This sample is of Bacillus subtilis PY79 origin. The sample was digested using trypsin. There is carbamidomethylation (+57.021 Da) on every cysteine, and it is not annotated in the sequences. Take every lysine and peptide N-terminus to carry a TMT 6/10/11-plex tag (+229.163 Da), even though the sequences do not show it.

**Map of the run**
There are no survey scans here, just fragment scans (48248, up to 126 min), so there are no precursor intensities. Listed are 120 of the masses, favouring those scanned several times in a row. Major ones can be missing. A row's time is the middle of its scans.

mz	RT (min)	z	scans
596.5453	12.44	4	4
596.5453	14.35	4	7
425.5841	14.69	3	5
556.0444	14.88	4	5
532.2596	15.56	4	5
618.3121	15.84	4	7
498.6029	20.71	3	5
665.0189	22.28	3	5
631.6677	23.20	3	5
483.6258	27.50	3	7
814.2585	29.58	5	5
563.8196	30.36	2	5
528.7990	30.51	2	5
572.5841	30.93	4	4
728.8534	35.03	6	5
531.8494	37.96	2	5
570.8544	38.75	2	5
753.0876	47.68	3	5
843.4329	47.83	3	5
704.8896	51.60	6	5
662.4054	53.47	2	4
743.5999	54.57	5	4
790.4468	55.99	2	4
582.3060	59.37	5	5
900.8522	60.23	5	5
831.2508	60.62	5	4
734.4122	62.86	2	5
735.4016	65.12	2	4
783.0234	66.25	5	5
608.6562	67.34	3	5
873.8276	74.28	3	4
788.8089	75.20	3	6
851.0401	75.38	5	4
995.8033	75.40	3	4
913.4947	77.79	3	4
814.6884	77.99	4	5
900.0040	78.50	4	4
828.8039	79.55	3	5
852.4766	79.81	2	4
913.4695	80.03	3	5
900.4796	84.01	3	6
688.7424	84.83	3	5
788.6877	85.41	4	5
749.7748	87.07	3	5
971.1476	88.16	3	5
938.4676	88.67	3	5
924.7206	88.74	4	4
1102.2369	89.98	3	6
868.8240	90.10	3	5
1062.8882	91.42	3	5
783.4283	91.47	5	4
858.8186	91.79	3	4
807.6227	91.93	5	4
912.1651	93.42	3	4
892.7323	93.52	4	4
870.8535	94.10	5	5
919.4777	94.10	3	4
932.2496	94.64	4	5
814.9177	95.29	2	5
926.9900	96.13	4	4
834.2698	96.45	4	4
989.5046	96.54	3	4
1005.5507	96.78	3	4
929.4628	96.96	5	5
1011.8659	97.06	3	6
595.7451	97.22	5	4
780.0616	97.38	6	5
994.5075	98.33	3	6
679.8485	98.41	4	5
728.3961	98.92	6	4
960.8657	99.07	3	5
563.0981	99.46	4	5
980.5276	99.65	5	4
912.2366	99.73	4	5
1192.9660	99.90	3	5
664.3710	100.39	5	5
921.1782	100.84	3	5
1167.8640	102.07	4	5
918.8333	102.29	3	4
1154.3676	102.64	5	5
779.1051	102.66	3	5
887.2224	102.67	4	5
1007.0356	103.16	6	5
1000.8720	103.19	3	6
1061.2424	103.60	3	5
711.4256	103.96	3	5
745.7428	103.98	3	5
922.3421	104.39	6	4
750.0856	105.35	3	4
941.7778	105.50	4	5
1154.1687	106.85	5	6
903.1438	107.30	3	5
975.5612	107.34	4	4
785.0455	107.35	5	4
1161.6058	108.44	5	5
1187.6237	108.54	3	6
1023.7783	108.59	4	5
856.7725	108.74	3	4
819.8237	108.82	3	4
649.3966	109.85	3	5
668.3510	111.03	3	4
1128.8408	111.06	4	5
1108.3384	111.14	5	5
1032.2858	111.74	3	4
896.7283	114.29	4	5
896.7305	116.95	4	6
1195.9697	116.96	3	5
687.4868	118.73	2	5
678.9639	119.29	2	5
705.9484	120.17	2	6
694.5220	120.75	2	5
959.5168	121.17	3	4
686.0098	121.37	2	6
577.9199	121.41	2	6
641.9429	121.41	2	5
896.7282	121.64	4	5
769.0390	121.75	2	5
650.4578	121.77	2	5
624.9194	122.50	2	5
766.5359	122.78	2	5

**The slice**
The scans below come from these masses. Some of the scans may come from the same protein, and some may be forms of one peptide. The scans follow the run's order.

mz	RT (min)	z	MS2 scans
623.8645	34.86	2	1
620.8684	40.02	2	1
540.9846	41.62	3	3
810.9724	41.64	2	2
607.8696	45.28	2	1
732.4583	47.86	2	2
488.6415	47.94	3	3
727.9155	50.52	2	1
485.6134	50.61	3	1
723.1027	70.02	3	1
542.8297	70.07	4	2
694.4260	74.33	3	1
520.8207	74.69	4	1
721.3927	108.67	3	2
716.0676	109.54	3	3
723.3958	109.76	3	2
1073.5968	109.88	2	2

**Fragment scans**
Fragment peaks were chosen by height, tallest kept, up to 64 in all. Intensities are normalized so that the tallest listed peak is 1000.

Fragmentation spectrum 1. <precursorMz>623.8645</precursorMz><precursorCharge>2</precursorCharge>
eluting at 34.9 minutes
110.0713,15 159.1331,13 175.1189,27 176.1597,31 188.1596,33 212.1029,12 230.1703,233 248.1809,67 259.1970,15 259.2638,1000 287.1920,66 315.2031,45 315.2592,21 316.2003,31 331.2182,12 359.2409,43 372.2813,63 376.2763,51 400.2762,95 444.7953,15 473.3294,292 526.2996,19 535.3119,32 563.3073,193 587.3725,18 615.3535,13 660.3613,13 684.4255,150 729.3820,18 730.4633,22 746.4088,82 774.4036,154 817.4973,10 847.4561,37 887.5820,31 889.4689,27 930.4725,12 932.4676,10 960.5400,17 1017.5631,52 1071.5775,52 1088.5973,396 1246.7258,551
Suggested sequence: GLM[Dioxidation]PNPK
Certainty: very likely
Not ruled out: n/a
Protein: Large ribosomal subunit protein uL1 (rplA, Q06797)
Annotated peaks:
| m/z | ion |
|---|---|
| 376.2763 | y1+ |
| 473.3294 | y2+ |
| 587.3725 | y3+ |
| 684.4255 | y4+ |
| 847.4561 | y5+ |
| 960.5400 | y6+ |
| 287.1920 | b1+ |
| 400.2762 | b2+ |
| 563.3073 | b3+ |
| 660.3613 | b4+ |
| 774.4036 | b5+ |
| 259.1970 | a1+ |
| 372.2813 | a2+ |
| 535.3119 | a3+ |
| 746.4088 | a5+ |
| 615.3535 | precursor-NH3++ |
| 1246.7258 | precursor+ |
| 230.1703 | whole tag |

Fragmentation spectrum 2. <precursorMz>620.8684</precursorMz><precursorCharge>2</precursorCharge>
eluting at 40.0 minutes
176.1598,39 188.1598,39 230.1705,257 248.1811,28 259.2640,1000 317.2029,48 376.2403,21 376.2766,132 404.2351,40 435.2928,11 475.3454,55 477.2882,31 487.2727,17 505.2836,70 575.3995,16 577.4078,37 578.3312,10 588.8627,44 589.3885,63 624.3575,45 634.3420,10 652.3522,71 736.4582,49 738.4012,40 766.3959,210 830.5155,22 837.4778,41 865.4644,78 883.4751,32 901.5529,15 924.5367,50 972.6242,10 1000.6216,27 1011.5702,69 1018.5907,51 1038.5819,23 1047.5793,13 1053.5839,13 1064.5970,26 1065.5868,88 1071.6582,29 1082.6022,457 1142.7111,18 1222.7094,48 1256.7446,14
Suggested sequence: SSTFNVK
Certainty: near certain
Not ruled out: n/a
Protein: Large ribosomal subunit protein uL1 (rplA, Q06797)
Annotated peaks:
| m/z | ion |
|---|---|
| 376.2766 | y1+ |
| 475.3454 | y2+ |
| 589.3885 | y3+ |
| 736.4582 | y4+ |
| 924.5367 | y6+ |
| 317.2029 | b1+ |
| 404.2351 | b2+ |
| 505.2836 | b3+ |
| 652.3522 | b4+ |
| 766.3959 | b5+ |
| 865.4644 | b6+ |
| 487.2727 | b3-H2O+ |
| 634.3420 | b4-H2O+ |
| 376.2403 | a2+ |
| 477.2882 | a3+ |
| 624.3575 | a4+ |
| 738.4012 | a5+ |
| 230.1705 | whole tag |

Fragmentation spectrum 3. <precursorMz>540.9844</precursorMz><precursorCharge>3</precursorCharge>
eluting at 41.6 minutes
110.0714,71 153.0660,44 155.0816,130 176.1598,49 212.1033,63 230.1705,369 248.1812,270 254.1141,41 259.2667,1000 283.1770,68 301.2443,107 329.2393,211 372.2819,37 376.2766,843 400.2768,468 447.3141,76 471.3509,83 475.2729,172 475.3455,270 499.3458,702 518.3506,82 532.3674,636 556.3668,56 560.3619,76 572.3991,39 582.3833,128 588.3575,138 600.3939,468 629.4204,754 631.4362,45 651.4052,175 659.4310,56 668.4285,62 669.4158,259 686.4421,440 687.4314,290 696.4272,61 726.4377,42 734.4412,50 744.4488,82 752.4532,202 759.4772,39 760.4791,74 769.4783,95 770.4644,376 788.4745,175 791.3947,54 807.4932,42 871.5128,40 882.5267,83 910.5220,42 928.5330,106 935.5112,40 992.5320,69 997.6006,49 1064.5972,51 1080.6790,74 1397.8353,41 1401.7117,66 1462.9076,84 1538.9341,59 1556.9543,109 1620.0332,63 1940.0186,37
Suggested sequence: VAVTSTM[Oxidation]GPGVK
Certainty: near certain
Not ruled out: n/a
Protein: Large ribosomal subunit protein uL1 (rplA, Q06797)
Annotated peaks:
| m/z | ion |
|---|---|
| 376.2766 | y1+ |
| 475.3455 | y2+ |
| 532.3674 | y3+ |
| 629.4204 | y4+ |
| 686.4421 | y5+ |
| 329.2393 | b1+ |
| 400.2768 | b2+ |
| 499.3458 | b3+ |
| 600.3939 | b4+ |
| 687.4314 | b5+ |
| 788.4745 | b6+ |
| 935.5112 | b7+ |
| 992.5320 | b8+ |
| 769.4783 | y6-CH4SO+ |
| 582.3833 | b4-H2O+ |
| 669.4158 | b5-H2O+ |
| 770.4644 | b6-H2O+ |
| 871.5128 | b7-CH4SO+ |
| 928.5330 | b8-CH4SO+ |
| 301.2443 | a1+ |
| 372.2819 | a2+ |
| 471.3509 | a3+ |
| 572.3991 | a4+ |
| 659.4310 | a5+ |
| 760.4791 | a6+ |
| 155.0816 | internal GP |
| 212.1033 | internal GPG |
| 230.1705 | whole tag |

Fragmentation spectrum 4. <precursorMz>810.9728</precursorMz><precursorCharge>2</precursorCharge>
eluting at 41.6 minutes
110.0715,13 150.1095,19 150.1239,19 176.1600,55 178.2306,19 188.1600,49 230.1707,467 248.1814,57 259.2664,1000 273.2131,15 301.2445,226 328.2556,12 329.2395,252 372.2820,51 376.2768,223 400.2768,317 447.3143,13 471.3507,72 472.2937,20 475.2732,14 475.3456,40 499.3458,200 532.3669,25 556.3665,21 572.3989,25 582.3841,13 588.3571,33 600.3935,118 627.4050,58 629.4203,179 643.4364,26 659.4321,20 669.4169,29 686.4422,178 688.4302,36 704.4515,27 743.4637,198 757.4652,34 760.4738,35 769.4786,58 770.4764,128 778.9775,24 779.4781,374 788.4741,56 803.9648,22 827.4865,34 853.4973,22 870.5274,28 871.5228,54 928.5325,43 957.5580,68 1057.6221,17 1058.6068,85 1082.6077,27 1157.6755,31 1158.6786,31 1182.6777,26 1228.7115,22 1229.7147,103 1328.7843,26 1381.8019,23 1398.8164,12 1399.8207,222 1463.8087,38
Same neutral mass as scan 3, in a different charge state and at about the same time. The peaks in common include that scan's b3+, b4+, b6+, y1+, y2+, y3+, y4+ and y5+.
Suggested sequence: VAVTSTM[Oxidation]GPGVK
Certainty: near certain
Not ruled out: n/a
Protein: Large ribosomal subunit protein uL1 (rplA, Q06797)
Annotated peaks:
| m/z | ion |
|---|---|
| 376.2768 | y1+ |
| 475.3456 | y2+ |
| 532.3669 | y3+ |
| 629.4203 | y4+ |
| 686.4422 | y5+ |
| 329.2395 | b1+ |
| 400.2768 | b2+ |
| 499.3458 | b3+ |
| 600.3935 | b4+ |
| 788.4741 | b6+ |
| 769.4786 | y6-CH4SO+ |
| 870.5274 | y7-CH4SO+ |
| 957.5580 | y8-CH4SO+ |
| 1058.6068 | y9-CH4SO+ |
| 1157.6755 | y10-CH4SO+ |
| 1228.7115 | y11-CH4SO+ |
| 582.3841 | b4-H2O+ |
| 669.4169 | b5-H2O+ |
| 928.5325 | b8-CH4SO+ |
| 1082.6077 | b10-CH4SO+ |
| 301.2445 | a1+ |
| 372.2820 | a2+ |
| 471.3507 | a3+ |
| 572.3989 | a4+ |
| 760.4738 | a6+ |
| 778.9775 | precursor-CH4SO++ |
| 230.1707 | whole tag |
| 1158.6786 | y10-CH4SO+ M+1 |

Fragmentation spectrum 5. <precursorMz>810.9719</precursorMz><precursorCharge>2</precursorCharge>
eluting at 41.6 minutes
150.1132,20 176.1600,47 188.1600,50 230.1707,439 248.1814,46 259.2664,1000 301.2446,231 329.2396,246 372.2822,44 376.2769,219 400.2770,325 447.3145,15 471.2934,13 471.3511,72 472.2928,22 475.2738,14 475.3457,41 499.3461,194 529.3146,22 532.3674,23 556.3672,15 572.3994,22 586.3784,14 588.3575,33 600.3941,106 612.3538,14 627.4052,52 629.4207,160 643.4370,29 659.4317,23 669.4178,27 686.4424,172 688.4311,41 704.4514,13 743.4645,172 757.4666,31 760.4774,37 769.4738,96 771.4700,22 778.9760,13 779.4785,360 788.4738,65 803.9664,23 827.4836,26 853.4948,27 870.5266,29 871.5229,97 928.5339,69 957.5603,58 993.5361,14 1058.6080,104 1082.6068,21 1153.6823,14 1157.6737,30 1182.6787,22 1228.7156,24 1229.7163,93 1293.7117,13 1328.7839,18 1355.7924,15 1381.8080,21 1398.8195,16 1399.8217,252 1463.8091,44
Same precursor as scan 4 and at about the same time. Shared peaks include that scan's b3+, b4+, b6+, y1+, y2+, y3+, y4+ and y5+.
Suggested sequence: VAVTSTM[Oxidation]GPGVK
Certainty: near certain
Not ruled out: n/a
Protein: Large ribosomal subunit protein uL1 (rplA, Q06797)
Annotated peaks:
| m/z | ion |
|---|---|
| 376.2769 | y1+ |
| 475.3457 | y2+ |
| 532.3674 | y3+ |
| 629.4207 | y4+ |
| 686.4424 | y5+ |
| 329.2396 | b1+ |
| 400.2770 | b2+ |
| 499.3461 | b3+ |
| 600.3941 | b4+ |
| 788.4738 | b6+ |
| 870.5266 | y7-CH4SO+ |
| 957.5603 | y8-CH4SO+ |
| 1058.6080 | y9-CH4SO+ |
| 1157.6737 | y10-CH4SO+ |
| 1228.7156 | y11-CH4SO+ |
| 669.4178 | b5-H2O+ |
| 928.5339 | b8-CH4SO+ |
| 1082.6068 | b10-CH4SO+ |
| 301.2446 | a1+ |
| 372.2822 | a2+ |
| 471.3511 | a3+ |
| 572.3994 | a4+ |
| 760.4774 | a6+ |
| 778.9760 | precursor-CH4SO++ |
| 230.1707 | whole tag |

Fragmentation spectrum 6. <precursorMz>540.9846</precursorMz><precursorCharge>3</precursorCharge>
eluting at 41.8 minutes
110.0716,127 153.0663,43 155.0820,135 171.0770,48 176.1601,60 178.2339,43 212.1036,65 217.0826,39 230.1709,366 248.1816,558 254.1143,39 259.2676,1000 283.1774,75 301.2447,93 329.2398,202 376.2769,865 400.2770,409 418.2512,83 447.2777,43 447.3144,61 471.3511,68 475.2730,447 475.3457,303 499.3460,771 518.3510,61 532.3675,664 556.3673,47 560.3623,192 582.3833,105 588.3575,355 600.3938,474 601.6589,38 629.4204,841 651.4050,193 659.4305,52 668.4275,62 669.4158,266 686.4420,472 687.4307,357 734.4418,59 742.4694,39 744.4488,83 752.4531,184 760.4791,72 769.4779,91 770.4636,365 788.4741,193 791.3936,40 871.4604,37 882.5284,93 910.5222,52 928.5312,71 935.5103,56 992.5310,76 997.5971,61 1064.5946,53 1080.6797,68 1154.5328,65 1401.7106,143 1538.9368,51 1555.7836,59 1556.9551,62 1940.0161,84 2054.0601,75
Same precursor as scan 3 and at about the same time. Recurring here: that scan's b6+, b7+, b8+, y1+, y2+, y3+, y4+ and y5+.
Suggested sequence: VAVTSTM[Oxidation]GPGVK
Certainty: near certain
Not ruled out: n/a
Protein: Large ribosomal subunit protein uL1 (rplA, Q06797)
Annotated peaks:
| m/z | ion |
|---|---|
| 376.2769 | y1+ |
| 475.3457 | y2+ |
| 532.3675 | y3+ |
| 629.4204 | y4+ |
| 686.4420 | y5+ |
| 329.2398 | b1+ |
| 400.2770 | b2+ |
| 499.3460 | b3+ |
| 600.3938 | b4+ |
| 687.4307 | b5+ |
| 788.4741 | b6+ |
| 935.5103 | b7+ |
| 992.5310 | b8+ |
| 769.4779 | y6-CH4SO+ |
| 582.3833 | b4-H2O+ |
| 669.4158 | b5-H2O+ |
| 770.4636 | b6-H2O+ |
| 928.5312 | b8-CH4SO+ |
| 301.2447 | a1+ |
| 471.3511 | a3+ |
| 659.4305 | a5+ |
| 760.4791 | a6+ |
| 155.0820 | internal GP |
| 212.1036 | internal GPG |
| 230.1709 | whole tag |

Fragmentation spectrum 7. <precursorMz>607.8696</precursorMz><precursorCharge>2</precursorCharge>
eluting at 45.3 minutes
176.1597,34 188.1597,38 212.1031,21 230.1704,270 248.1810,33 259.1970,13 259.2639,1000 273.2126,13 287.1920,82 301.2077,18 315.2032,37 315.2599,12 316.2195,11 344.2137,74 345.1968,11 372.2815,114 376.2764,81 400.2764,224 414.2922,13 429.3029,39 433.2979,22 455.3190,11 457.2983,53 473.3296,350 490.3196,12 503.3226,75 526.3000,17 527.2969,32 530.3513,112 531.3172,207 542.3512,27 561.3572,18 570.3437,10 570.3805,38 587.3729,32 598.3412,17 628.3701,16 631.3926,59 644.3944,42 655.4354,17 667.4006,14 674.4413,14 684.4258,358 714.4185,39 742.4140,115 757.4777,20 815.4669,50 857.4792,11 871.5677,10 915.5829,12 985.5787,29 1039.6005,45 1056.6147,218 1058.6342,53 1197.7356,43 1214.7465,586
Compared with scan 1, the neutral mass is about 31.99 Da lighter. Shared peaks include that scan's b1+, b2+, y1+, y2+, y3+ and y4+. Shifted by that mass: that scan's b3+ to 531.3172, b4+ to 628.3701, b5+ to 742.4140, y5+ to 815.4669.
Suggested sequence: GLMPNPK
Certainty: near certain
Not ruled out: n/a
Protein: Large ribosomal subunit protein uL1 (rplA, Q06797)
Annotated peaks:
| m/z | ion |
|---|---|
| 376.2764 | y1+ |
| 473.3296 | y2+ |
| 587.3729 | y3+ |
| 684.4258 | y4+ |
| 815.4669 | y5+ |
| 287.1920 | b1+ |
| 400.2764 | b2+ |
| 531.3172 | b3+ |
| 628.3701 | b4+ |
| 742.4140 | b5+ |
| 455.3190 | y2-H2O+ |
| 570.3437 | y3-NH3+ |
| 667.4006 | y4-NH3+ |
| 259.1970 | a1+ |
| 372.2815 | a2+ |
| 503.3226 | a3+ |
| 714.4185 | a5+ |
| 230.1704 | whole tag |
Likely co-fragmented peptide: NILNPGK (2+, m/z 607.39): y2+ 433.2979, b2+ 457.2983, y3+ 530.3513, b3+ 570.3805, y4+ 644.3944, y5+ 757.4777

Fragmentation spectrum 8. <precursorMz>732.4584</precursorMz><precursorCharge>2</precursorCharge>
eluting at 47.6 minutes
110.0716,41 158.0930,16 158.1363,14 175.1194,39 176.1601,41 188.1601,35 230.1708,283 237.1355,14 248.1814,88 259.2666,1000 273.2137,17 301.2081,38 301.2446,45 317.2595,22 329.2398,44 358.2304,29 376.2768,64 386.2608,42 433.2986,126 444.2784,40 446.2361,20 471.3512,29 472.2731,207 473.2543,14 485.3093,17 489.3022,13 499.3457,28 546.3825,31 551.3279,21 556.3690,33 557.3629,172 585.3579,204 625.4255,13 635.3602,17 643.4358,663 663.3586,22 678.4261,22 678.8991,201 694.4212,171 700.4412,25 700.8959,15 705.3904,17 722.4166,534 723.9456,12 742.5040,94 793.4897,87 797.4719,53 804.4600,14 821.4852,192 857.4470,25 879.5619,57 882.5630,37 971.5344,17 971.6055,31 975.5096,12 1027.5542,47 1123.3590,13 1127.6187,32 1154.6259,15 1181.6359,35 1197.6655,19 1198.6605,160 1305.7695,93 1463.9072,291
Suggested sequence: AGNIHVPIGK
Certainty: near certain
Not ruled out: n/a
Protein: Large ribosomal subunit protein uL1 (rplA, Q06797)
Annotated peaks:
| m/z | ion |
|---|---|
| 376.2768 | y1+ |
| 433.2986 | y2+ |
| 546.3825 | y3+ |
| 643.4358 | y4+ |
| 742.5040 | y5+ |
| 879.5619 | y6+ |
| 301.2081 | b1+ |
| 358.2304 | b2+ |
| 472.2731 | b3+ |
| 585.3579 | b4+ |
| 722.4166 | b5+ |
| 821.4852 | b6+ |
| 625.4255 | y4-H2O+ |
| 705.3904 | b5-NH3+ |
| 804.4600 | b6-NH3+ |
| 273.2137 | a1+ |
| 444.2784 | a3+ |
| 557.3629 | a4+ |
| 694.4212 | a5+ |
| 793.4897 | a6+ |
| 723.9456 | precursor-NH3++ |
| 1463.9072 | precursor+ |
| 237.1355 | internal HV |
| 110.0716 | immonium H |
| 230.1708 | whole tag |

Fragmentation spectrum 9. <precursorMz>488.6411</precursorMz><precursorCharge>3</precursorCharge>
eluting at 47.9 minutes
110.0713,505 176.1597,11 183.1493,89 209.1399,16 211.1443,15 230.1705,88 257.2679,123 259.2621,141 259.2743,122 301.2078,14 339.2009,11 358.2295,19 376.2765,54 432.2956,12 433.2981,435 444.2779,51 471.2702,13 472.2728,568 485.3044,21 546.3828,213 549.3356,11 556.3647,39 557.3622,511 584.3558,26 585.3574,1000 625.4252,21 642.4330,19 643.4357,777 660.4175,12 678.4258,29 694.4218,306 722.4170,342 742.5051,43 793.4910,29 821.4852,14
The same neutral mass as scan 8, at another charge and at about the same time. Shared peaks include scan 8's b4+, b5+, b6+, y1+, y2+, y3+, y4+ and y5+.
Suggested sequence: AGNIHVPIGK
Certainty: near certain
Not ruled out: n/a
Protein: Large ribosomal subunit protein uL1 (rplA, Q06797)
Annotated peaks:
| m/z | ion |
|---|---|
| 376.2765 | y1+ |
| 433.2981 | y2+ |
| 546.3828 | y3+ |
| 643.4357 | y4+ |
| 742.5051 | y5+ |
| 301.2078 | b1+ |
| 358.2295 | b2+ |
| 472.2728 | b3+ |
| 585.3574 | b4+ |
| 722.4170 | b5+ |
| 821.4852 | b6+ |
| 625.4252 | y4-H2O+ |
| 444.2779 | a3+ |
| 557.3622 | a4+ |
| 694.4218 | a5+ |
| 793.4910 | a6+ |
| 183.1493 | internal PI-CO |
| 211.1443 | internal PI |
| 110.0713 | immonium H |
| 230.1705 | whole tag |

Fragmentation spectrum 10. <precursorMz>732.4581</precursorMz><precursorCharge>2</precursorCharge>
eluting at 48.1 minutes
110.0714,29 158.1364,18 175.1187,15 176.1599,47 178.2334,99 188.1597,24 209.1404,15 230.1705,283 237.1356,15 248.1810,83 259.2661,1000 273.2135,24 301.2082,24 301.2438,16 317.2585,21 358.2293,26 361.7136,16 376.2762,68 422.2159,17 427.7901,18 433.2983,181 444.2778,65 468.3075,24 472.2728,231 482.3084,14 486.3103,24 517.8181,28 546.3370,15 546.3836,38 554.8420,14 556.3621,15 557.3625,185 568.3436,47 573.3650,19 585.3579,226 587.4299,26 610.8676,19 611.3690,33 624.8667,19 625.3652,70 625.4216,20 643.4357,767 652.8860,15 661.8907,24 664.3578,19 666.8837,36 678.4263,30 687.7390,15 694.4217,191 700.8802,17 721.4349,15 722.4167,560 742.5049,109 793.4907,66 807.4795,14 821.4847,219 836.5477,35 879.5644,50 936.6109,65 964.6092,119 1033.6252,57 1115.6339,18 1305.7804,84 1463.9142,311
Same neutral mass as scan 9, at another charge and at about the same time. The peaks in common include that scan's b4+, b5+, b6+, y1+, y2+, y3+, y4+ and y5+.
Suggested sequence: AGNIHVPIGK
Certainty: near certain
Not ruled out: n/a
Protein: Large ribosomal subunit protein uL1 (rplA, Q06797)
Annotated peaks:
| m/z | ion |
|---|---|
| 376.2762 | y1+ |
| 433.2983 | y2+ |
| 546.3836 | y3+ |
| 643.4357 | y4+ |
| 742.5049 | y5+ |
| 879.5644 | y6+ |
| 301.2082 | b1+ |
| 358.2293 | b2+ |
| 472.2728 | b3+ |
| 585.3579 | b4+ |
| 722.4167 | b5+ |
| 361.7136 | b5++ |
| 821.4847 | b6+ |
| 625.4216 | y4-H2O+ |
| 273.2135 | a1+ |
| 444.2778 | a3+ |
| 557.3625 | a4+ |
| 694.4217 | a5+ |
| 793.4907 | a6+ |
| 1463.9142 | precursor+ |
| 209.1404 | internal HV-CO |
| 237.1356 | internal HV |
| 422.2159 | internal GNIH |
| 110.0714 | immonium H |
| 230.1705 | whole tag |

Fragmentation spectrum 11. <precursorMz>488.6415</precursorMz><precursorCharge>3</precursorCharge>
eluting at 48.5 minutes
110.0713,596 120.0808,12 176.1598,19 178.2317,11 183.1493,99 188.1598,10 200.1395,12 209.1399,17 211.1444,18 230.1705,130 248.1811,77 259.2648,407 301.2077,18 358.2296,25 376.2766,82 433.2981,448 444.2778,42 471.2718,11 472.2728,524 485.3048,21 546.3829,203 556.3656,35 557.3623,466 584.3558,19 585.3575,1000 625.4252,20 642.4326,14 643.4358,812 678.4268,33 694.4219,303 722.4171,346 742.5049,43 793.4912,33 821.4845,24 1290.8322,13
The same neutral mass as scan 8, in a different charge state. The peaks in common include scan 8's b4+, b5+, b6+, y1+, y2+, y3+, y4+ and y5+.
Suggested sequence: AGNIHVPIGK
Certainty: near certain
Not ruled out: n/a
Protein: Large ribosomal subunit protein uL1 (rplA, Q06797)
Annotated peaks:
| m/z | ion |
|---|---|
| 376.2766 | y1+ |
| 433.2981 | y2+ |
| 546.3829 | y3+ |
| 643.4358 | y4+ |
| 742.5049 | y5+ |
| 301.2077 | b1+ |
| 358.2296 | b2+ |
| 472.2728 | b3+ |
| 585.3575 | b4+ |
| 722.4171 | b5+ |
| 821.4845 | b6+ |
| 625.4252 | y4-H2O+ |
| 444.2778 | a3+ |
| 557.3623 | a4+ |
| 694.4219 | a5+ |
| 793.4912 | a6+ |
| 183.1493 | internal PI-CO |
| 211.1444 | internal PI |
| 110.0713 | immonium H |
| 230.1705 | whole tag |

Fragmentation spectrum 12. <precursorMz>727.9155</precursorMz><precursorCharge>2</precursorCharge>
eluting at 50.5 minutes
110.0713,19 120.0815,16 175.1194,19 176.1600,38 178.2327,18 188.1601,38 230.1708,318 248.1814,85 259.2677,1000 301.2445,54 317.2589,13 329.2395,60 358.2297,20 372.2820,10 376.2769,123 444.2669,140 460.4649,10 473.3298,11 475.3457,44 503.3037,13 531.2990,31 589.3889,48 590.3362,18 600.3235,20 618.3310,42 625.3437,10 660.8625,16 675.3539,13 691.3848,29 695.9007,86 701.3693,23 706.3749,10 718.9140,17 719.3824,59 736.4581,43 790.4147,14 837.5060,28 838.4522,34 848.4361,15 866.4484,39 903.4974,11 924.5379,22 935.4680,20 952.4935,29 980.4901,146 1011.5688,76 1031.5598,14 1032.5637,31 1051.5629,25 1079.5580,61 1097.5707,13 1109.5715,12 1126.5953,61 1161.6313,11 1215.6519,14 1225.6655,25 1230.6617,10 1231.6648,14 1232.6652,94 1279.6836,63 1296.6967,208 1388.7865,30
Compared with scan 2, the neutral mass is about 214.09 Da heavier. Recurring here: that scan's y1+, y2+, y3+, y4+ and y6+. Shifted by that mass: that scan's b1+ to 531.2990 (b3+ here), b2+ to 618.3310 (b4+ here), b3+ to 719.3824 (b5+ here), b4+ to 866.4484 (b6+ here), b5+ to 980.4901 (b7+ here).
Suggested sequence: VDSSTFNVK
Certainty: near certain
Not ruled out: n/a
Protein: Large ribosomal subunit protein uL1 (rplA, Q06797)
Annotated peaks:
| m/z | ion |
|---|---|
| 376.2769 | y1+ |
| 475.3457 | y2+ |
| 589.3889 | y3+ |
| 736.4581 | y4+ |
| 837.5060 | y5+ |
| 924.5379 | y6+ |
| 1011.5688 | y7+ |
| 1126.5953 | y8+ |
| 329.2395 | b1+ |
| 444.2669 | b2+ |
| 531.2990 | b3+ |
| 618.3310 | b4+ |
| 719.3824 | b5+ |
| 866.4484 | b6+ |
| 980.4901 | b7+ |
| 1079.5580 | b8+ |
| 1109.5715 | y8-NH3+ |
| 600.3235 | b4-H2O+ |
| 701.3693 | b5-H2O+ |
| 848.4361 | b6-H2O+ |
| 301.2445 | a1+ |
| 503.3037 | a3+ |
| 590.3362 | a4+ |
| 691.3848 | a5+ |
| 838.4522 | a6+ |
| 952.4935 | a7+ |
| 1051.5629 | a8+ |
| 718.9140 | precursor-H2O++ |
| 120.0815 | immonium F |
| 230.1708 | whole tag |

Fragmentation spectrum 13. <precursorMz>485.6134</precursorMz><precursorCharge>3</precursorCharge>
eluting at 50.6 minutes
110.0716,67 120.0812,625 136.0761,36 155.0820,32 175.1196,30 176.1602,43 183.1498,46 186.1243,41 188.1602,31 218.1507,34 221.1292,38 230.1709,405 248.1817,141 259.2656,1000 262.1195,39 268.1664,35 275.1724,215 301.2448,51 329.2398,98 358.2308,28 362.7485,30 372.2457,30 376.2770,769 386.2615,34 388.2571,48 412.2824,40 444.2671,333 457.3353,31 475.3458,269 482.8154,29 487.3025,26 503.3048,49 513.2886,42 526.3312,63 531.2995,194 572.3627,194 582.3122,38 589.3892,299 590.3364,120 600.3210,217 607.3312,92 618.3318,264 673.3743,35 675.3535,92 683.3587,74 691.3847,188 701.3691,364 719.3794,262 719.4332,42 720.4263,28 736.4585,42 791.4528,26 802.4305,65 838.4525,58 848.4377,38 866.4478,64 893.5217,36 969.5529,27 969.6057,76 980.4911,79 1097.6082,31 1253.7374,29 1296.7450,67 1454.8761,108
The same neutral mass as scan 12, at another charge and at about the same time. The peaks in common include that scan's b4+, b5+, b6+, b7+, y1+, y2+, y3+ and y4+.
Suggested sequence: VDSSTFNVK
Certainty: near certain
Not ruled out: n/a
Protein: Large ribosomal subunit protein uL1 (rplA, Q06797)
Annotated peaks:
| m/z | ion |
|---|---|
| 376.2770 | y1+ |
| 475.3458 | y2+ |
| 589.3892 | y3+ |
| 736.4585 | y4+ |
| 329.2398 | b1+ |
| 444.2671 | b2+ |
| 531.2995 | b3+ |
| 618.3318 | b4+ |
| 719.3794 | b5+ |
| 866.4478 | b6+ |
| 980.4911 | b7+ |
| 457.3353 | y2-H2O+ |
| 572.3627 | y3-NH3+ |
| 719.4332 | y4-NH3+ |
| 513.2886 | b3-H2O+ |
| 600.3210 | b4-H2O+ |
| 701.3691 | b5-H2O+ |
| 848.4377 | b6-H2O+ |
| 301.2448 | a1+ |
| 503.3048 | a3+ |
| 590.3364 | a4+ |
| 691.3847 | a5+ |
| 838.4525 | a6+ |
| 262.1195 | internal FN |
| 120.0812 | immonium F |
| 230.1709 | whole tag |

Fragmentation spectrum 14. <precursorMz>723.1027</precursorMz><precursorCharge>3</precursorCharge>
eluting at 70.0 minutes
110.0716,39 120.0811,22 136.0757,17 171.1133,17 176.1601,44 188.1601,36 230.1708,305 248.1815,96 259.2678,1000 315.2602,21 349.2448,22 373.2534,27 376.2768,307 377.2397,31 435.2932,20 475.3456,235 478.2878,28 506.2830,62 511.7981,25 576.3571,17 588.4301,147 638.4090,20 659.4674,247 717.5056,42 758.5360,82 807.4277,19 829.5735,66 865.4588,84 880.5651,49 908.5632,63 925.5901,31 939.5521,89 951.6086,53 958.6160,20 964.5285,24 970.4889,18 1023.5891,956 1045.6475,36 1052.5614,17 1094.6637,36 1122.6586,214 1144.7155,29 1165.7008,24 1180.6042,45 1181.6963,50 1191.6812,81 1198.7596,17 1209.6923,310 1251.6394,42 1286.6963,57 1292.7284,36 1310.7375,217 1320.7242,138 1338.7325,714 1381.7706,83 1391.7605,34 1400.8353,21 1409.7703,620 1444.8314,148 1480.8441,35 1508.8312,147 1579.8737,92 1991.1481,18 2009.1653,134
Suggested sequence: SKAYDVSEAVALVK
Certainty: near certain
Not ruled out: n/a
Protein: Large ribosomal subunit protein uL1 (rplA, Q06797)
Annotated peaks:
| m/z | ion |
|---|---|
| 376.2768 | y1+ |
| 475.3456 | y2+ |
| 588.4301 | y3+ |
| 659.4674 | y4+ |
| 758.5360 | y5+ |
| 829.5735 | y6+ |
| 958.6160 | y7+ |
| 1045.6475 | y8+ |
| 1144.7155 | y9+ |
| 373.2534 | b3++ |
| 908.5632 | b4+ |
| 1023.5891 | b5+ |
| 1122.6586 | b6+ |
| 1209.6923 | b7+ |
| 1338.7325 | b8+ |
| 1409.7703 | b9+ |
| 1508.8312 | b10+ |
| 1579.8737 | b11+ |
| 1191.6812 | b7-H2O+ |
| 1320.7242 | b8-H2O+ |
| 1391.7605 | b9-H2O+ |
| 717.5056 | a3+ |
| 880.5651 | a4+ |
| 1094.6637 | a6+ |
| 1181.6963 | a7+ |
| 1310.7375 | a8+ |
| 1381.7706 | a9+ |
| 1480.8441 | a10+ |
| 171.1133 | internal AV |
| 136.0757 | immonium Y |
| 230.1708 | whole tag |

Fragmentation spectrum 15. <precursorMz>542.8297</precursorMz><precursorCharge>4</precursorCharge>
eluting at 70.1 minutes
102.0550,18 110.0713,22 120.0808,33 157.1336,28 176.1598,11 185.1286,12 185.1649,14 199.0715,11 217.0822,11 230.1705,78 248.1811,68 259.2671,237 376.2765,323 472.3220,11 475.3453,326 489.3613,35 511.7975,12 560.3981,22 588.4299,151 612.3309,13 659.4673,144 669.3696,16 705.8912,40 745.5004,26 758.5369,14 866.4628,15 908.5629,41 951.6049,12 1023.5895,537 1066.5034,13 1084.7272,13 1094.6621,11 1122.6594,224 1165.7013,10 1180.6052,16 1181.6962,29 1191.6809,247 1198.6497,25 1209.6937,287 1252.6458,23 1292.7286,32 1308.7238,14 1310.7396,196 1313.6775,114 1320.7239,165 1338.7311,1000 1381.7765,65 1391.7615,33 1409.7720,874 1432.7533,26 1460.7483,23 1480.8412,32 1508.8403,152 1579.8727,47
Suggested sequence: SKAYDVSEAVALVK picked at isotope +1
Certainty: near certain
Not ruled out: n/a
Protein: Large ribosomal subunit protein uL1 (rplA, Q06797)
Annotated peaks:
| m/z | ion |
|---|---|
| 376.2765 | y1+ |
| 475.3453 | y2+ |
| 588.4299 | y3+ |
| 659.4673 | y4+ |
| 758.5369 | y5+ |
| 745.5004 | b3+ |
| 908.5629 | b4+ |
| 1023.5895 | b5+ |
| 1122.6594 | b6+ |
| 1209.6937 | b7+ |
| 1338.7311 | b8+ |
| 1409.7720 | b9+ |
| 1508.8403 | b10+ |
| 1579.8727 | b11+ |
| 1191.6809 | b7-H2O+ |
| 1320.7239 | b8-H2O+ |
| 1391.7615 | b9-H2O+ |
| 1094.6621 | a6+ |
| 1181.6962 | a7+ |
| 1310.7396 | a8+ |
| 1381.7765 | a9+ |
| 1480.8412 | a10+ |
| 157.1336 | internal AL-CO |
| 185.1286 | internal AL |
| 199.0715 | internal SE-H2O |
| 217.0822 | internal SE |
| 102.0550 | immonium E |
| 230.1705 | whole tag |

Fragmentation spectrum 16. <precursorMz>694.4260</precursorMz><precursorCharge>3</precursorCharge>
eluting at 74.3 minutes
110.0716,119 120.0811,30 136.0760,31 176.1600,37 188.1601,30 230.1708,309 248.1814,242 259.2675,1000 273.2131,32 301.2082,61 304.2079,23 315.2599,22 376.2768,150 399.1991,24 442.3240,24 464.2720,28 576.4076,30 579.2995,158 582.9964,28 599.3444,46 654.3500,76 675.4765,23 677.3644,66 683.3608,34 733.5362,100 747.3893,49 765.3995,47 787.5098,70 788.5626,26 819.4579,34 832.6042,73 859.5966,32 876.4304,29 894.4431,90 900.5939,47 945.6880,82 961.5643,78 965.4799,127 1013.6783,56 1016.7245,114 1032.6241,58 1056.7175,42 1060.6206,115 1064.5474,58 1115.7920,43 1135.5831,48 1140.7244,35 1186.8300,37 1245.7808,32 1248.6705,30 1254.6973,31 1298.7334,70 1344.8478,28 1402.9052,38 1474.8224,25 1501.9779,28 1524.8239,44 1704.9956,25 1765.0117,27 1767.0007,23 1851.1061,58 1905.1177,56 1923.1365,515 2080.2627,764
Suggested sequence: AYDVSEAVALVKK picked at isotope +1
Certainty: near certain
Not ruled out: n/a
Protein: Large ribosomal subunit protein uL1 (rplA, Q06797)
Annotated peaks:
| m/z | ion |
|---|---|
| 376.2768 | y1+ |
| 733.5362 | y2+ |
| 832.6042 | y3+ |
| 945.6880 | y4+ |
| 1016.7245 | y5+ |
| 1115.7920 | y6+ |
| 1186.8300 | y7+ |
| 1402.9052 | y9+ |
| 1501.9779 | y10+ |
| 301.2082 | b1+ |
| 464.2720 | b2+ |
| 579.2995 | b3+ |
| 765.3995 | b5+ |
| 894.4431 | b6+ |
| 965.4799 | b7+ |
| 1064.5474 | b8+ |
| 1135.5831 | b9+ |
| 1248.6705 | b10+ |
| 1704.9956 | b12+ |
| 747.3893 | b5-H2O+ |
| 876.4304 | b6-H2O+ |
| 273.2131 | a1+ |
| 2080.2627 | precursor+ |
| 136.0760 | immonium Y |
| 230.1708 | whole tag |

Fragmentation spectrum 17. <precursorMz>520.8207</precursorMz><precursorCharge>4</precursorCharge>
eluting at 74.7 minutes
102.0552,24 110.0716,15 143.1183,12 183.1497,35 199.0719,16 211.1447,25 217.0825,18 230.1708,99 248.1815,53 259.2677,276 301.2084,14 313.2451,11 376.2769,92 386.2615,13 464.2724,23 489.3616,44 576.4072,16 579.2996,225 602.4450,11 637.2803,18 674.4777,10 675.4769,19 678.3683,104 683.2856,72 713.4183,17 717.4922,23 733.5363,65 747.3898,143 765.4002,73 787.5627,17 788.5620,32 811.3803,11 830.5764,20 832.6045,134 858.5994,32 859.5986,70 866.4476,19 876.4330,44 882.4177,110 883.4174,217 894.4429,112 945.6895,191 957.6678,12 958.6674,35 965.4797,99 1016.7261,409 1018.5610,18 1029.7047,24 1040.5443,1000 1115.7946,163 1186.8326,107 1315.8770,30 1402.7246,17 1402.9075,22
Suggested sequence: AYDVSEAVALVKK
Certainty: near certain
Not ruled out: n/a
Protein: Large ribosomal subunit protein uL1 (rplA, Q06797)
Annotated peaks:
| m/z | ion |
|---|---|
| 376.2769 | y1+ |
| 733.5363 | y2+ |
| 832.6045 | y3+ |
| 945.6895 | y4+ |
| 1016.7261 | y5+ |
| 1115.7946 | y6+ |
| 1186.8326 | y7+ |
| 1315.8770 | y8+ |
| 1402.9075 | y9+ |
| 301.2084 | b1+ |
| 464.2724 | b2+ |
| 579.2996 | b3+ |
| 678.3683 | b4+ |
| 765.4002 | b5+ |
| 894.4429 | b6+ |
| 965.4797 | b7+ |
| 747.3898 | b5-H2O+ |
| 876.4330 | b6-H2O+ |
| 866.4476 | a6+ |
| 199.0719 | internal SE-H2O |
| 217.0825 | internal SE |
| 102.0552 | immonium E |
| 230.1708 | whole tag |

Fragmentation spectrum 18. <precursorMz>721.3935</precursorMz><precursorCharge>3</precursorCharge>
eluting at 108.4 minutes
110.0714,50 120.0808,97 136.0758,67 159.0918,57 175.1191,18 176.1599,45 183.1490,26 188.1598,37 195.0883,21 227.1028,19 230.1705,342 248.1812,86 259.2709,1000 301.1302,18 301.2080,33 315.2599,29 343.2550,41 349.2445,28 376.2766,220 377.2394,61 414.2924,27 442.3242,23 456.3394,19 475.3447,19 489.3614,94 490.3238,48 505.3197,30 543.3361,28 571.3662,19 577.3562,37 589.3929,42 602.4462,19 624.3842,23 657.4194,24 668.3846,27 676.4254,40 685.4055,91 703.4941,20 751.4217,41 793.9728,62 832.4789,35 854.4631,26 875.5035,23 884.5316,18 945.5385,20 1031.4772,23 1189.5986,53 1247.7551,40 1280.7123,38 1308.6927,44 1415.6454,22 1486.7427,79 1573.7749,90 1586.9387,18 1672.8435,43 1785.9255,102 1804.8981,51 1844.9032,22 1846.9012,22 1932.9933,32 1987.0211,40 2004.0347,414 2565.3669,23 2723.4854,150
Suggested sequence: LVENFTTM[Oxidation]YDTILK
Certainty: very likely
Not ruled out: n/a
Protein: Large ribosomal subunit protein uL1 (rplA, Q06797)
Annotated peaks:
| m/z | ion |
|---|---|
| 376.2766 | y1+ |
| 489.3614 | y2+ |
| 602.4462 | y3+ |
| 703.4941 | y4+ |
| 343.2550 | b1+ |
| 442.3242 | b2+ |
| 571.3662 | b3+ |
| 685.4055 | b4+ |
| 832.4789 | b5+ |
| 668.3846 | b4-NH3+ |
| 315.2599 | a1+ |
| 657.4194 | a4+ |
| 120.0808 | immonium F |
| 136.0758 | immonium Y |
| 230.1705 | whole tag |

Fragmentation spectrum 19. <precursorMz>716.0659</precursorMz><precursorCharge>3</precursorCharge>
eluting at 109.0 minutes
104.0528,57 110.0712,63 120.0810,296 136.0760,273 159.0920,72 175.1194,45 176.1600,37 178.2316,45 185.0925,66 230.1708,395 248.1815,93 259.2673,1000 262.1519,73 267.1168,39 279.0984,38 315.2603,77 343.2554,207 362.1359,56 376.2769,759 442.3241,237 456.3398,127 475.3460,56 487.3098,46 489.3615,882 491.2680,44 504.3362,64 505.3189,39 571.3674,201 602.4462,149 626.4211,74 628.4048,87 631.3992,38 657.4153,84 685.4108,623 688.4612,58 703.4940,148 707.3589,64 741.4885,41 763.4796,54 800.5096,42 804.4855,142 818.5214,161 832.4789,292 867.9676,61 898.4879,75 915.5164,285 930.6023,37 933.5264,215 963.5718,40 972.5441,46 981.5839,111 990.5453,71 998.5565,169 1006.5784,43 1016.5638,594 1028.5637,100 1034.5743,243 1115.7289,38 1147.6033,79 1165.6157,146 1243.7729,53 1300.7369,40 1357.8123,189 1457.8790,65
Against scan 18, the neutral mass is about 15.98 Da lighter. Shared peaks include scan 18's b2+, b3+, b4+, b5+, y1+, y2+, y3+ and y4+.
Suggested sequence: LVENFTTMYDTILK
Certainty: near certain
Not ruled out: n/a
Protein: Large ribosomal subunit protein uL1 (rplA, Q06797)
Annotated peaks:
| m/z | ion |
|---|---|
| 376.2769 | y1+ |
| 489.3615 | y2+ |
| 602.4462 | y3+ |
| 703.4940 | y4+ |
| 818.5214 | y5+ |
| 981.5839 | y6+ |
| 343.2554 | b1+ |
| 442.3241 | b2+ |
| 571.3674 | b3+ |
| 685.4108 | b4+ |
| 832.4789 | b5+ |
| 933.5264 | b6+ |
| 1034.5743 | b7+ |
| 1165.6157 | b8+ |
| 800.5096 | y5-H2O+ |
| 963.5718 | y6-H2O+ |
| 915.5164 | b6-H2O+ |
| 1016.5638 | b7-H2O+ |
| 1147.6033 | b8-H2O+ |
| 315.2603 | a1+ |
| 657.4153 | a4+ |
| 804.4855 | a5+ |
| 1006.5784 | a7+ |
| 279.0984 | internal YD |
| 104.0528 | immonium M |
| 120.0810 | immonium F |
| 136.0760 | immonium Y |
| 230.1708 | whole tag |

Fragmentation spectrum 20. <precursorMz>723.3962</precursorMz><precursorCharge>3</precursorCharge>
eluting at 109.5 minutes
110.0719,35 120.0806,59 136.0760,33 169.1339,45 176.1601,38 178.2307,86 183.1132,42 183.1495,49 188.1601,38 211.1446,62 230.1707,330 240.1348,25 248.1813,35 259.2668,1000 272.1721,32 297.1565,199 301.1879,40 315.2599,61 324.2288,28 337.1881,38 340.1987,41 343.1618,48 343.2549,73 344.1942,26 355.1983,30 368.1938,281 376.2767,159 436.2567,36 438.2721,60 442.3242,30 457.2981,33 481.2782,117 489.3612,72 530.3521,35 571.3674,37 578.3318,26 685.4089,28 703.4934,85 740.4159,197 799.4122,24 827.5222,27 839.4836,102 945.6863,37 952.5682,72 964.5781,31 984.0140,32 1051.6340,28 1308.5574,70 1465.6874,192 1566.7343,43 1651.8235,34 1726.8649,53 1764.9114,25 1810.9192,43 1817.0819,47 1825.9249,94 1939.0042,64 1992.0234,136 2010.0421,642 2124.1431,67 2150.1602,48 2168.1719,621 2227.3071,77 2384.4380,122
Relative to scan 19, the neutral mass is about 21.99 Da heavier. Recurring here: scan 19's b1+, b2+, b3+, b4+, y1+, y2+ and y4+.
Suggested sequence: LVENFTTMYDTILK and a sodium ion in place of a proton (+21.982 Da), position not fixed by the fragments
Certainty: very likely
Not ruled out: n/a
Protein: Large ribosomal subunit protein uL1 (rplA, Q06797)
Annotated peaks:
| m/z | ion |
|---|---|
| 376.2767 | y1+ |
| 489.3612 | y2+ |
| 703.4934 | y4+ |
| 799.4122 | y11++ |
| 1726.8649 | y12+ |
| 1825.9249 | y13+ |
| 343.2549 | b1+ |
| 442.3242 | b2+ |
| 571.3674 | b3+ |
| 685.4089 | b4+ |
| 1465.6874 | b10+ |
| 1566.7343 | b11+ |
| 315.2599 | a1+ |
| 2168.1719 | precursor+ |
| 120.0806 | immonium F |
| 136.0760 | immonium Y |
| 230.1707 | whole tag |

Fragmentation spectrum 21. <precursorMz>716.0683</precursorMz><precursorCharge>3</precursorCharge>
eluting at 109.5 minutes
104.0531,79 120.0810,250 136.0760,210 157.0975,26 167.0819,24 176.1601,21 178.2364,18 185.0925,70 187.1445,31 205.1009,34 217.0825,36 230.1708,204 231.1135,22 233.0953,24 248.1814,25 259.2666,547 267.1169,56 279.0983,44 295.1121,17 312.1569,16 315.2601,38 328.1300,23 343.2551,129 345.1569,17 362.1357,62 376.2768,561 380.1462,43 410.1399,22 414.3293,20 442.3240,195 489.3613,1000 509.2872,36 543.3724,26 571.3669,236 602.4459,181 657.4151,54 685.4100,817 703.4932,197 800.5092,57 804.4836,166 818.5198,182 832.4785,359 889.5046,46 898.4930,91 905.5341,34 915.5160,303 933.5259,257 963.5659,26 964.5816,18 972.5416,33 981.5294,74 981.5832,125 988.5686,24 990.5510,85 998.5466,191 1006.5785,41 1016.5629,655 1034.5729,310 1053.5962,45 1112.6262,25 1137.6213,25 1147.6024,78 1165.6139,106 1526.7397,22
Same precursor as scan 19. The peaks in common include that scan's b7+, b8+, y1+, y2+, y3+, y4+, y5+ and y6+.
Suggested sequence: LVENFTTMYDTILK
Certainty: near certain
Not ruled out: n/a
Protein: Large ribosomal subunit protein uL1 (rplA, Q06797)
Annotated peaks:
| m/z | ion |
|---|---|
| 376.2768 | y1+ |
| 489.3613 | y2+ |
| 602.4459 | y3+ |
| 703.4932 | y4+ |
| 818.5198 | y5+ |
| 981.5832 | y6+ |
| 1112.6262 | y7+ |
| 343.2551 | b1+ |
| 442.3240 | b2+ |
| 571.3669 | b3+ |
| 685.4100 | b4+ |
| 832.4785 | b5+ |
| 933.5259 | b6+ |
| 1034.5729 | b7+ |
| 1165.6139 | b8+ |
| 800.5092 | y5-H2O+ |
| 963.5659 | y6-H2O+ |
| 915.5160 | b6-H2O+ |
| 1016.5629 | b7-H2O+ |
| 1147.6024 | b8-H2O+ |
| 1526.7397 | b11-H2O+ |
| 315.2601 | a1+ |
| 414.3293 | a2+ |
| 543.3724 | a3+ |
| 657.4151 | a4+ |
| 804.4836 | a5+ |
| 905.5341 | a6+ |
| 1006.5785 | a7+ |
| 1137.6213 | a8+ |
| 205.1009 | internal TM-CO |
| 217.0825 | internal DT |
| 233.0953 | internal TM |
| 267.1169 | internal MY-CO |
| 279.0983 | internal YD |
| 295.1121 | internal MY |
| 362.1357 | internal YDT-H2O |
| 380.1462 | internal YDT |
| 410.1399 | internal MYD |
| 104.0531 | immonium M |
| 120.0810 | immonium F |
| 136.0760 | immonium Y |
| 230.1708 | whole tag |

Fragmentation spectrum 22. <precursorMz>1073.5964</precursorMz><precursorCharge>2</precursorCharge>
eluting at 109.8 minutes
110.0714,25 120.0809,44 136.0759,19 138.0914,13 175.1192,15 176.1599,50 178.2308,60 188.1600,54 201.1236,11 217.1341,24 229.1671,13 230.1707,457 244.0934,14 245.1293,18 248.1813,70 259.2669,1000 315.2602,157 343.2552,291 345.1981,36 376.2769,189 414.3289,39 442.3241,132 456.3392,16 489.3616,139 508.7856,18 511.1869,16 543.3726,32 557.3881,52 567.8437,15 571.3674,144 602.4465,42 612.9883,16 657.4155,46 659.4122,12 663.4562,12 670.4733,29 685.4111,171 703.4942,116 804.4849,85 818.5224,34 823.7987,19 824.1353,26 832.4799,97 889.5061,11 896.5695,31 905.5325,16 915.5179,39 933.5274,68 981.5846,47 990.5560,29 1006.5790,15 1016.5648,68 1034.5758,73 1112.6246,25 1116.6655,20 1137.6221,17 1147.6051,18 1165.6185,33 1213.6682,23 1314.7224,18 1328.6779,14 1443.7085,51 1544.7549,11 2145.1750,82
Same neutral mass as scan 19, in a different charge state. Shared peaks include scan 19's b7+, b8+, y1+, y2+, y3+, y4+, y5+ and y6+.
Suggested sequence: LVENFTTMYDTILK
Certainty: near certain
Not ruled out: n/a
Protein: Large ribosomal subunit protein uL1 (rplA, Q06797)
Annotated peaks:
| m/z | ion |
|---|---|
| 376.2769 | y1+ |
| 489.3616 | y2+ |
| 602.4465 | y3+ |
| 703.4942 | y4+ |
| 818.5224 | y5+ |
| 981.5846 | y6+ |
| 1112.6246 | y7+ |
| 1213.6682 | y8+ |
| 1314.7224 | y9+ |
| 343.2552 | b1+ |
| 442.3241 | b2+ |
| 571.3674 | b3+ |
| 685.4111 | b4+ |
| 832.4799 | b5+ |
| 933.5274 | b6+ |
| 1034.5758 | b7+ |
| 1165.6185 | b8+ |
| 1328.6779 | b9+ |
| 1443.7085 | b10+ |
| 1544.7549 | b11+ |
| 915.5179 | b6-H2O+ |
| 1016.5648 | b7-H2O+ |
| 1147.6051 | b8-H2O+ |
| 315.2602 | a1+ |
| 414.3289 | a2+ |
| 543.3726 | a3+ |
| 657.4155 | a4+ |
| 804.4849 | a5+ |
| 905.5325 | a6+ |
| 1006.5790 | a7+ |
| 1137.6221 | a8+ |
| 244.0934 | internal EN |
| 511.1869 | internal TMYD |
| 120.0809 | immonium F |
| 136.0759 | immonium Y |
| 230.1707 | whole tag |

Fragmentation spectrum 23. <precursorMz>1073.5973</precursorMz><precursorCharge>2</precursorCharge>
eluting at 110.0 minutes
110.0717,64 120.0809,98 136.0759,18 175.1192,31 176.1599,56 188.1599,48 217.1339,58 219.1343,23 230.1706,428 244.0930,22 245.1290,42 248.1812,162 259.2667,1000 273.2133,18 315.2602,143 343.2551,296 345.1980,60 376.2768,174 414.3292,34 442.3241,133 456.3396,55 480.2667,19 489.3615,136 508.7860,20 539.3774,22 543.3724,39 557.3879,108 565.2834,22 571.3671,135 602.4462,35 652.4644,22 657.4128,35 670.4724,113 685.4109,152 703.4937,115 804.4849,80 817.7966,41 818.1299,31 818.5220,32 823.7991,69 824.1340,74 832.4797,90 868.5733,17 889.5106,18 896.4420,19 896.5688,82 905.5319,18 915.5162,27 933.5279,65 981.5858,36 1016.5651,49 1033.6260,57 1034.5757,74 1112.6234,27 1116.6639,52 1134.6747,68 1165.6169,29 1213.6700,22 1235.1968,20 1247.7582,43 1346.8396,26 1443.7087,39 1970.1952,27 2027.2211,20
Same precursor as scan 22 and at about the same time. Recurring here: that scan's y1+, y2+, y3+, y4+, y5+, y6+, y7+ and y8+.
Suggested sequence: LVENFTTMYDTILK
Certainty: near certain
Not ruled out: n/a
Protein: Large ribosomal subunit protein uL1 (rplA, Q06797)
Annotated peaks:
| m/z | ion |
|---|---|
| 376.2768 | y1+ |
| 489.3615 | y2+ |
| 602.4462 | y3+ |
| 703.4937 | y4+ |
| 818.5220 | y5+ |
| 981.5858 | y6+ |
| 1112.6234 | y7+ |
| 1213.6700 | y8+ |
| 343.2551 | b1+ |
| 442.3241 | b2+ |
| 571.3671 | b3+ |
| 685.4109 | b4+ |
| 832.4797 | b5+ |
| 933.5279 | b6+ |
| 1034.5757 | b7+ |
| 1165.6169 | b8+ |
| 1443.7087 | b10+ |
| 915.5162 | b6-H2O+ |
| 1016.5651 | b7-H2O+ |
| 315.2602 | a1+ |
| 414.3292 | a2+ |
| 543.3724 | a3+ |
| 657.4128 | a4+ |
| 804.4849 | a5+ |
| 905.5319 | a6+ |
| 120.0809 | immonium F |
| 136.0759 | immonium Y |
| 230.1706 | whole tag |

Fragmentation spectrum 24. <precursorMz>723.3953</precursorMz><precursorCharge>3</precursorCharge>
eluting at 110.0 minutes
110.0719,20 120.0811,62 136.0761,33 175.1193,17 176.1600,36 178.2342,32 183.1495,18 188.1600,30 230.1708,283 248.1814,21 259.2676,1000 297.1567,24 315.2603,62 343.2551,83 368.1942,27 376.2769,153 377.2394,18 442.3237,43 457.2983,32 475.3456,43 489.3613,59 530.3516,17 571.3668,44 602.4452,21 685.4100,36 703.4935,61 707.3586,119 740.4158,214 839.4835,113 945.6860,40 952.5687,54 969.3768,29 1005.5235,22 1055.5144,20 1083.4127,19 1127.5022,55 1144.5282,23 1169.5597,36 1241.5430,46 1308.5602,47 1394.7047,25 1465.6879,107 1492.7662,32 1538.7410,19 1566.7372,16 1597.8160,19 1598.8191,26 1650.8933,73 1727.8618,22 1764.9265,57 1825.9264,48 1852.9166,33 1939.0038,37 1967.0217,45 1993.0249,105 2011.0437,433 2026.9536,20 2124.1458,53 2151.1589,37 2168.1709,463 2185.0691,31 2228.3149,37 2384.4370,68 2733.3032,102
Same precursor as scan 20. Recurring here: that scan's b3+, b4+, b10+, b11+, y1+, y2+, y4+ and y13+.
Suggested sequence: LVENFTTMYDTILK with a sodium ion in place of a proton (+21.982 Da); the site is not settled
Certainty: very likely
Not ruled out: n/a
Protein: Large ribosomal subunit protein uL1 (rplA, Q06797)
Annotated peaks:
| m/z | ion |
|---|---|
| 376.2769 | y1+ |
| 489.3613 | y2+ |
| 602.4452 | y3+ |
| 703.4935 | y4+ |
| 1597.8160 | y11+ |
| 1825.9264 | y13+ |
| 343.2551 | b1+ |
| 442.3237 | b2+ |
| 571.3668 | b3+ |
| 685.4100 | b4+ |
| 1465.6879 | b10+ |
| 1566.7372 | b11+ |
| 315.2603 | a1+ |
| 1538.7410 | a11+ |
| 2168.1709 | precursor+ |
| 120.0811 | immonium F |
| 136.0761 | immonium Y |
| 230.1708 | whole tag |
| 1598.8191 | y11+ M+1 |

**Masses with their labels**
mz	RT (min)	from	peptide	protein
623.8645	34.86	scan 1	GLM[Dioxidation]PNPK	rplA
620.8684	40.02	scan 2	SSTFNVK	rplA
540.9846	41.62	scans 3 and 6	VAVTSTM[Oxidation]GPGVK	rplA
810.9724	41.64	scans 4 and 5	VAVTSTM[Oxidation]GPGVK	rplA
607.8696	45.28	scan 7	GLMPNPK	rplA
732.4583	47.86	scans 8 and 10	AGNIHVPIGK	rplA
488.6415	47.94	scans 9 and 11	AGNIHVPIGK	rplA
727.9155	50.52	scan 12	VDSSTFNVK	rplA
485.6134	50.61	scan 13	VDSSTFNVK	rplA
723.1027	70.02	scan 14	SKAYDVSEAVALVK	rplA
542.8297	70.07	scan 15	SKAYDVSEAVALVK picked at isotope +1	rplA
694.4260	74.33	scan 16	AYDVSEAVALVKK picked at isotope +1	rplA
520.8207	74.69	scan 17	AYDVSEAVALVKK	rplA
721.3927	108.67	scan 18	LVENFTTM[Oxidation]YDTILK	rplA
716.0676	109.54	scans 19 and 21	LVENFTTMYDTILK	rplA
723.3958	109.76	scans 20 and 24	LVENFTTMYDTILK and a sodium ion in place of a proton (+21.982 Da), position not fixed by the fragments	rplA
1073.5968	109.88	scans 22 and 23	LVENFTTMYDTILK	rplA

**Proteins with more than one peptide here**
- Scans 1, 2, 3, 4, 5, 6, 7, 8, 9, 10, 11, 12, 13, 14, 15, 16, 17, 18, 19, 20, 21, 22, 23 and 24: 8 peptides of Large ribosomal subunit protein uL1 (rplA, Q06797). These scans cover residues 18-32, 135-141, 168-177, 185-198 and 212-232 of its 232 residues.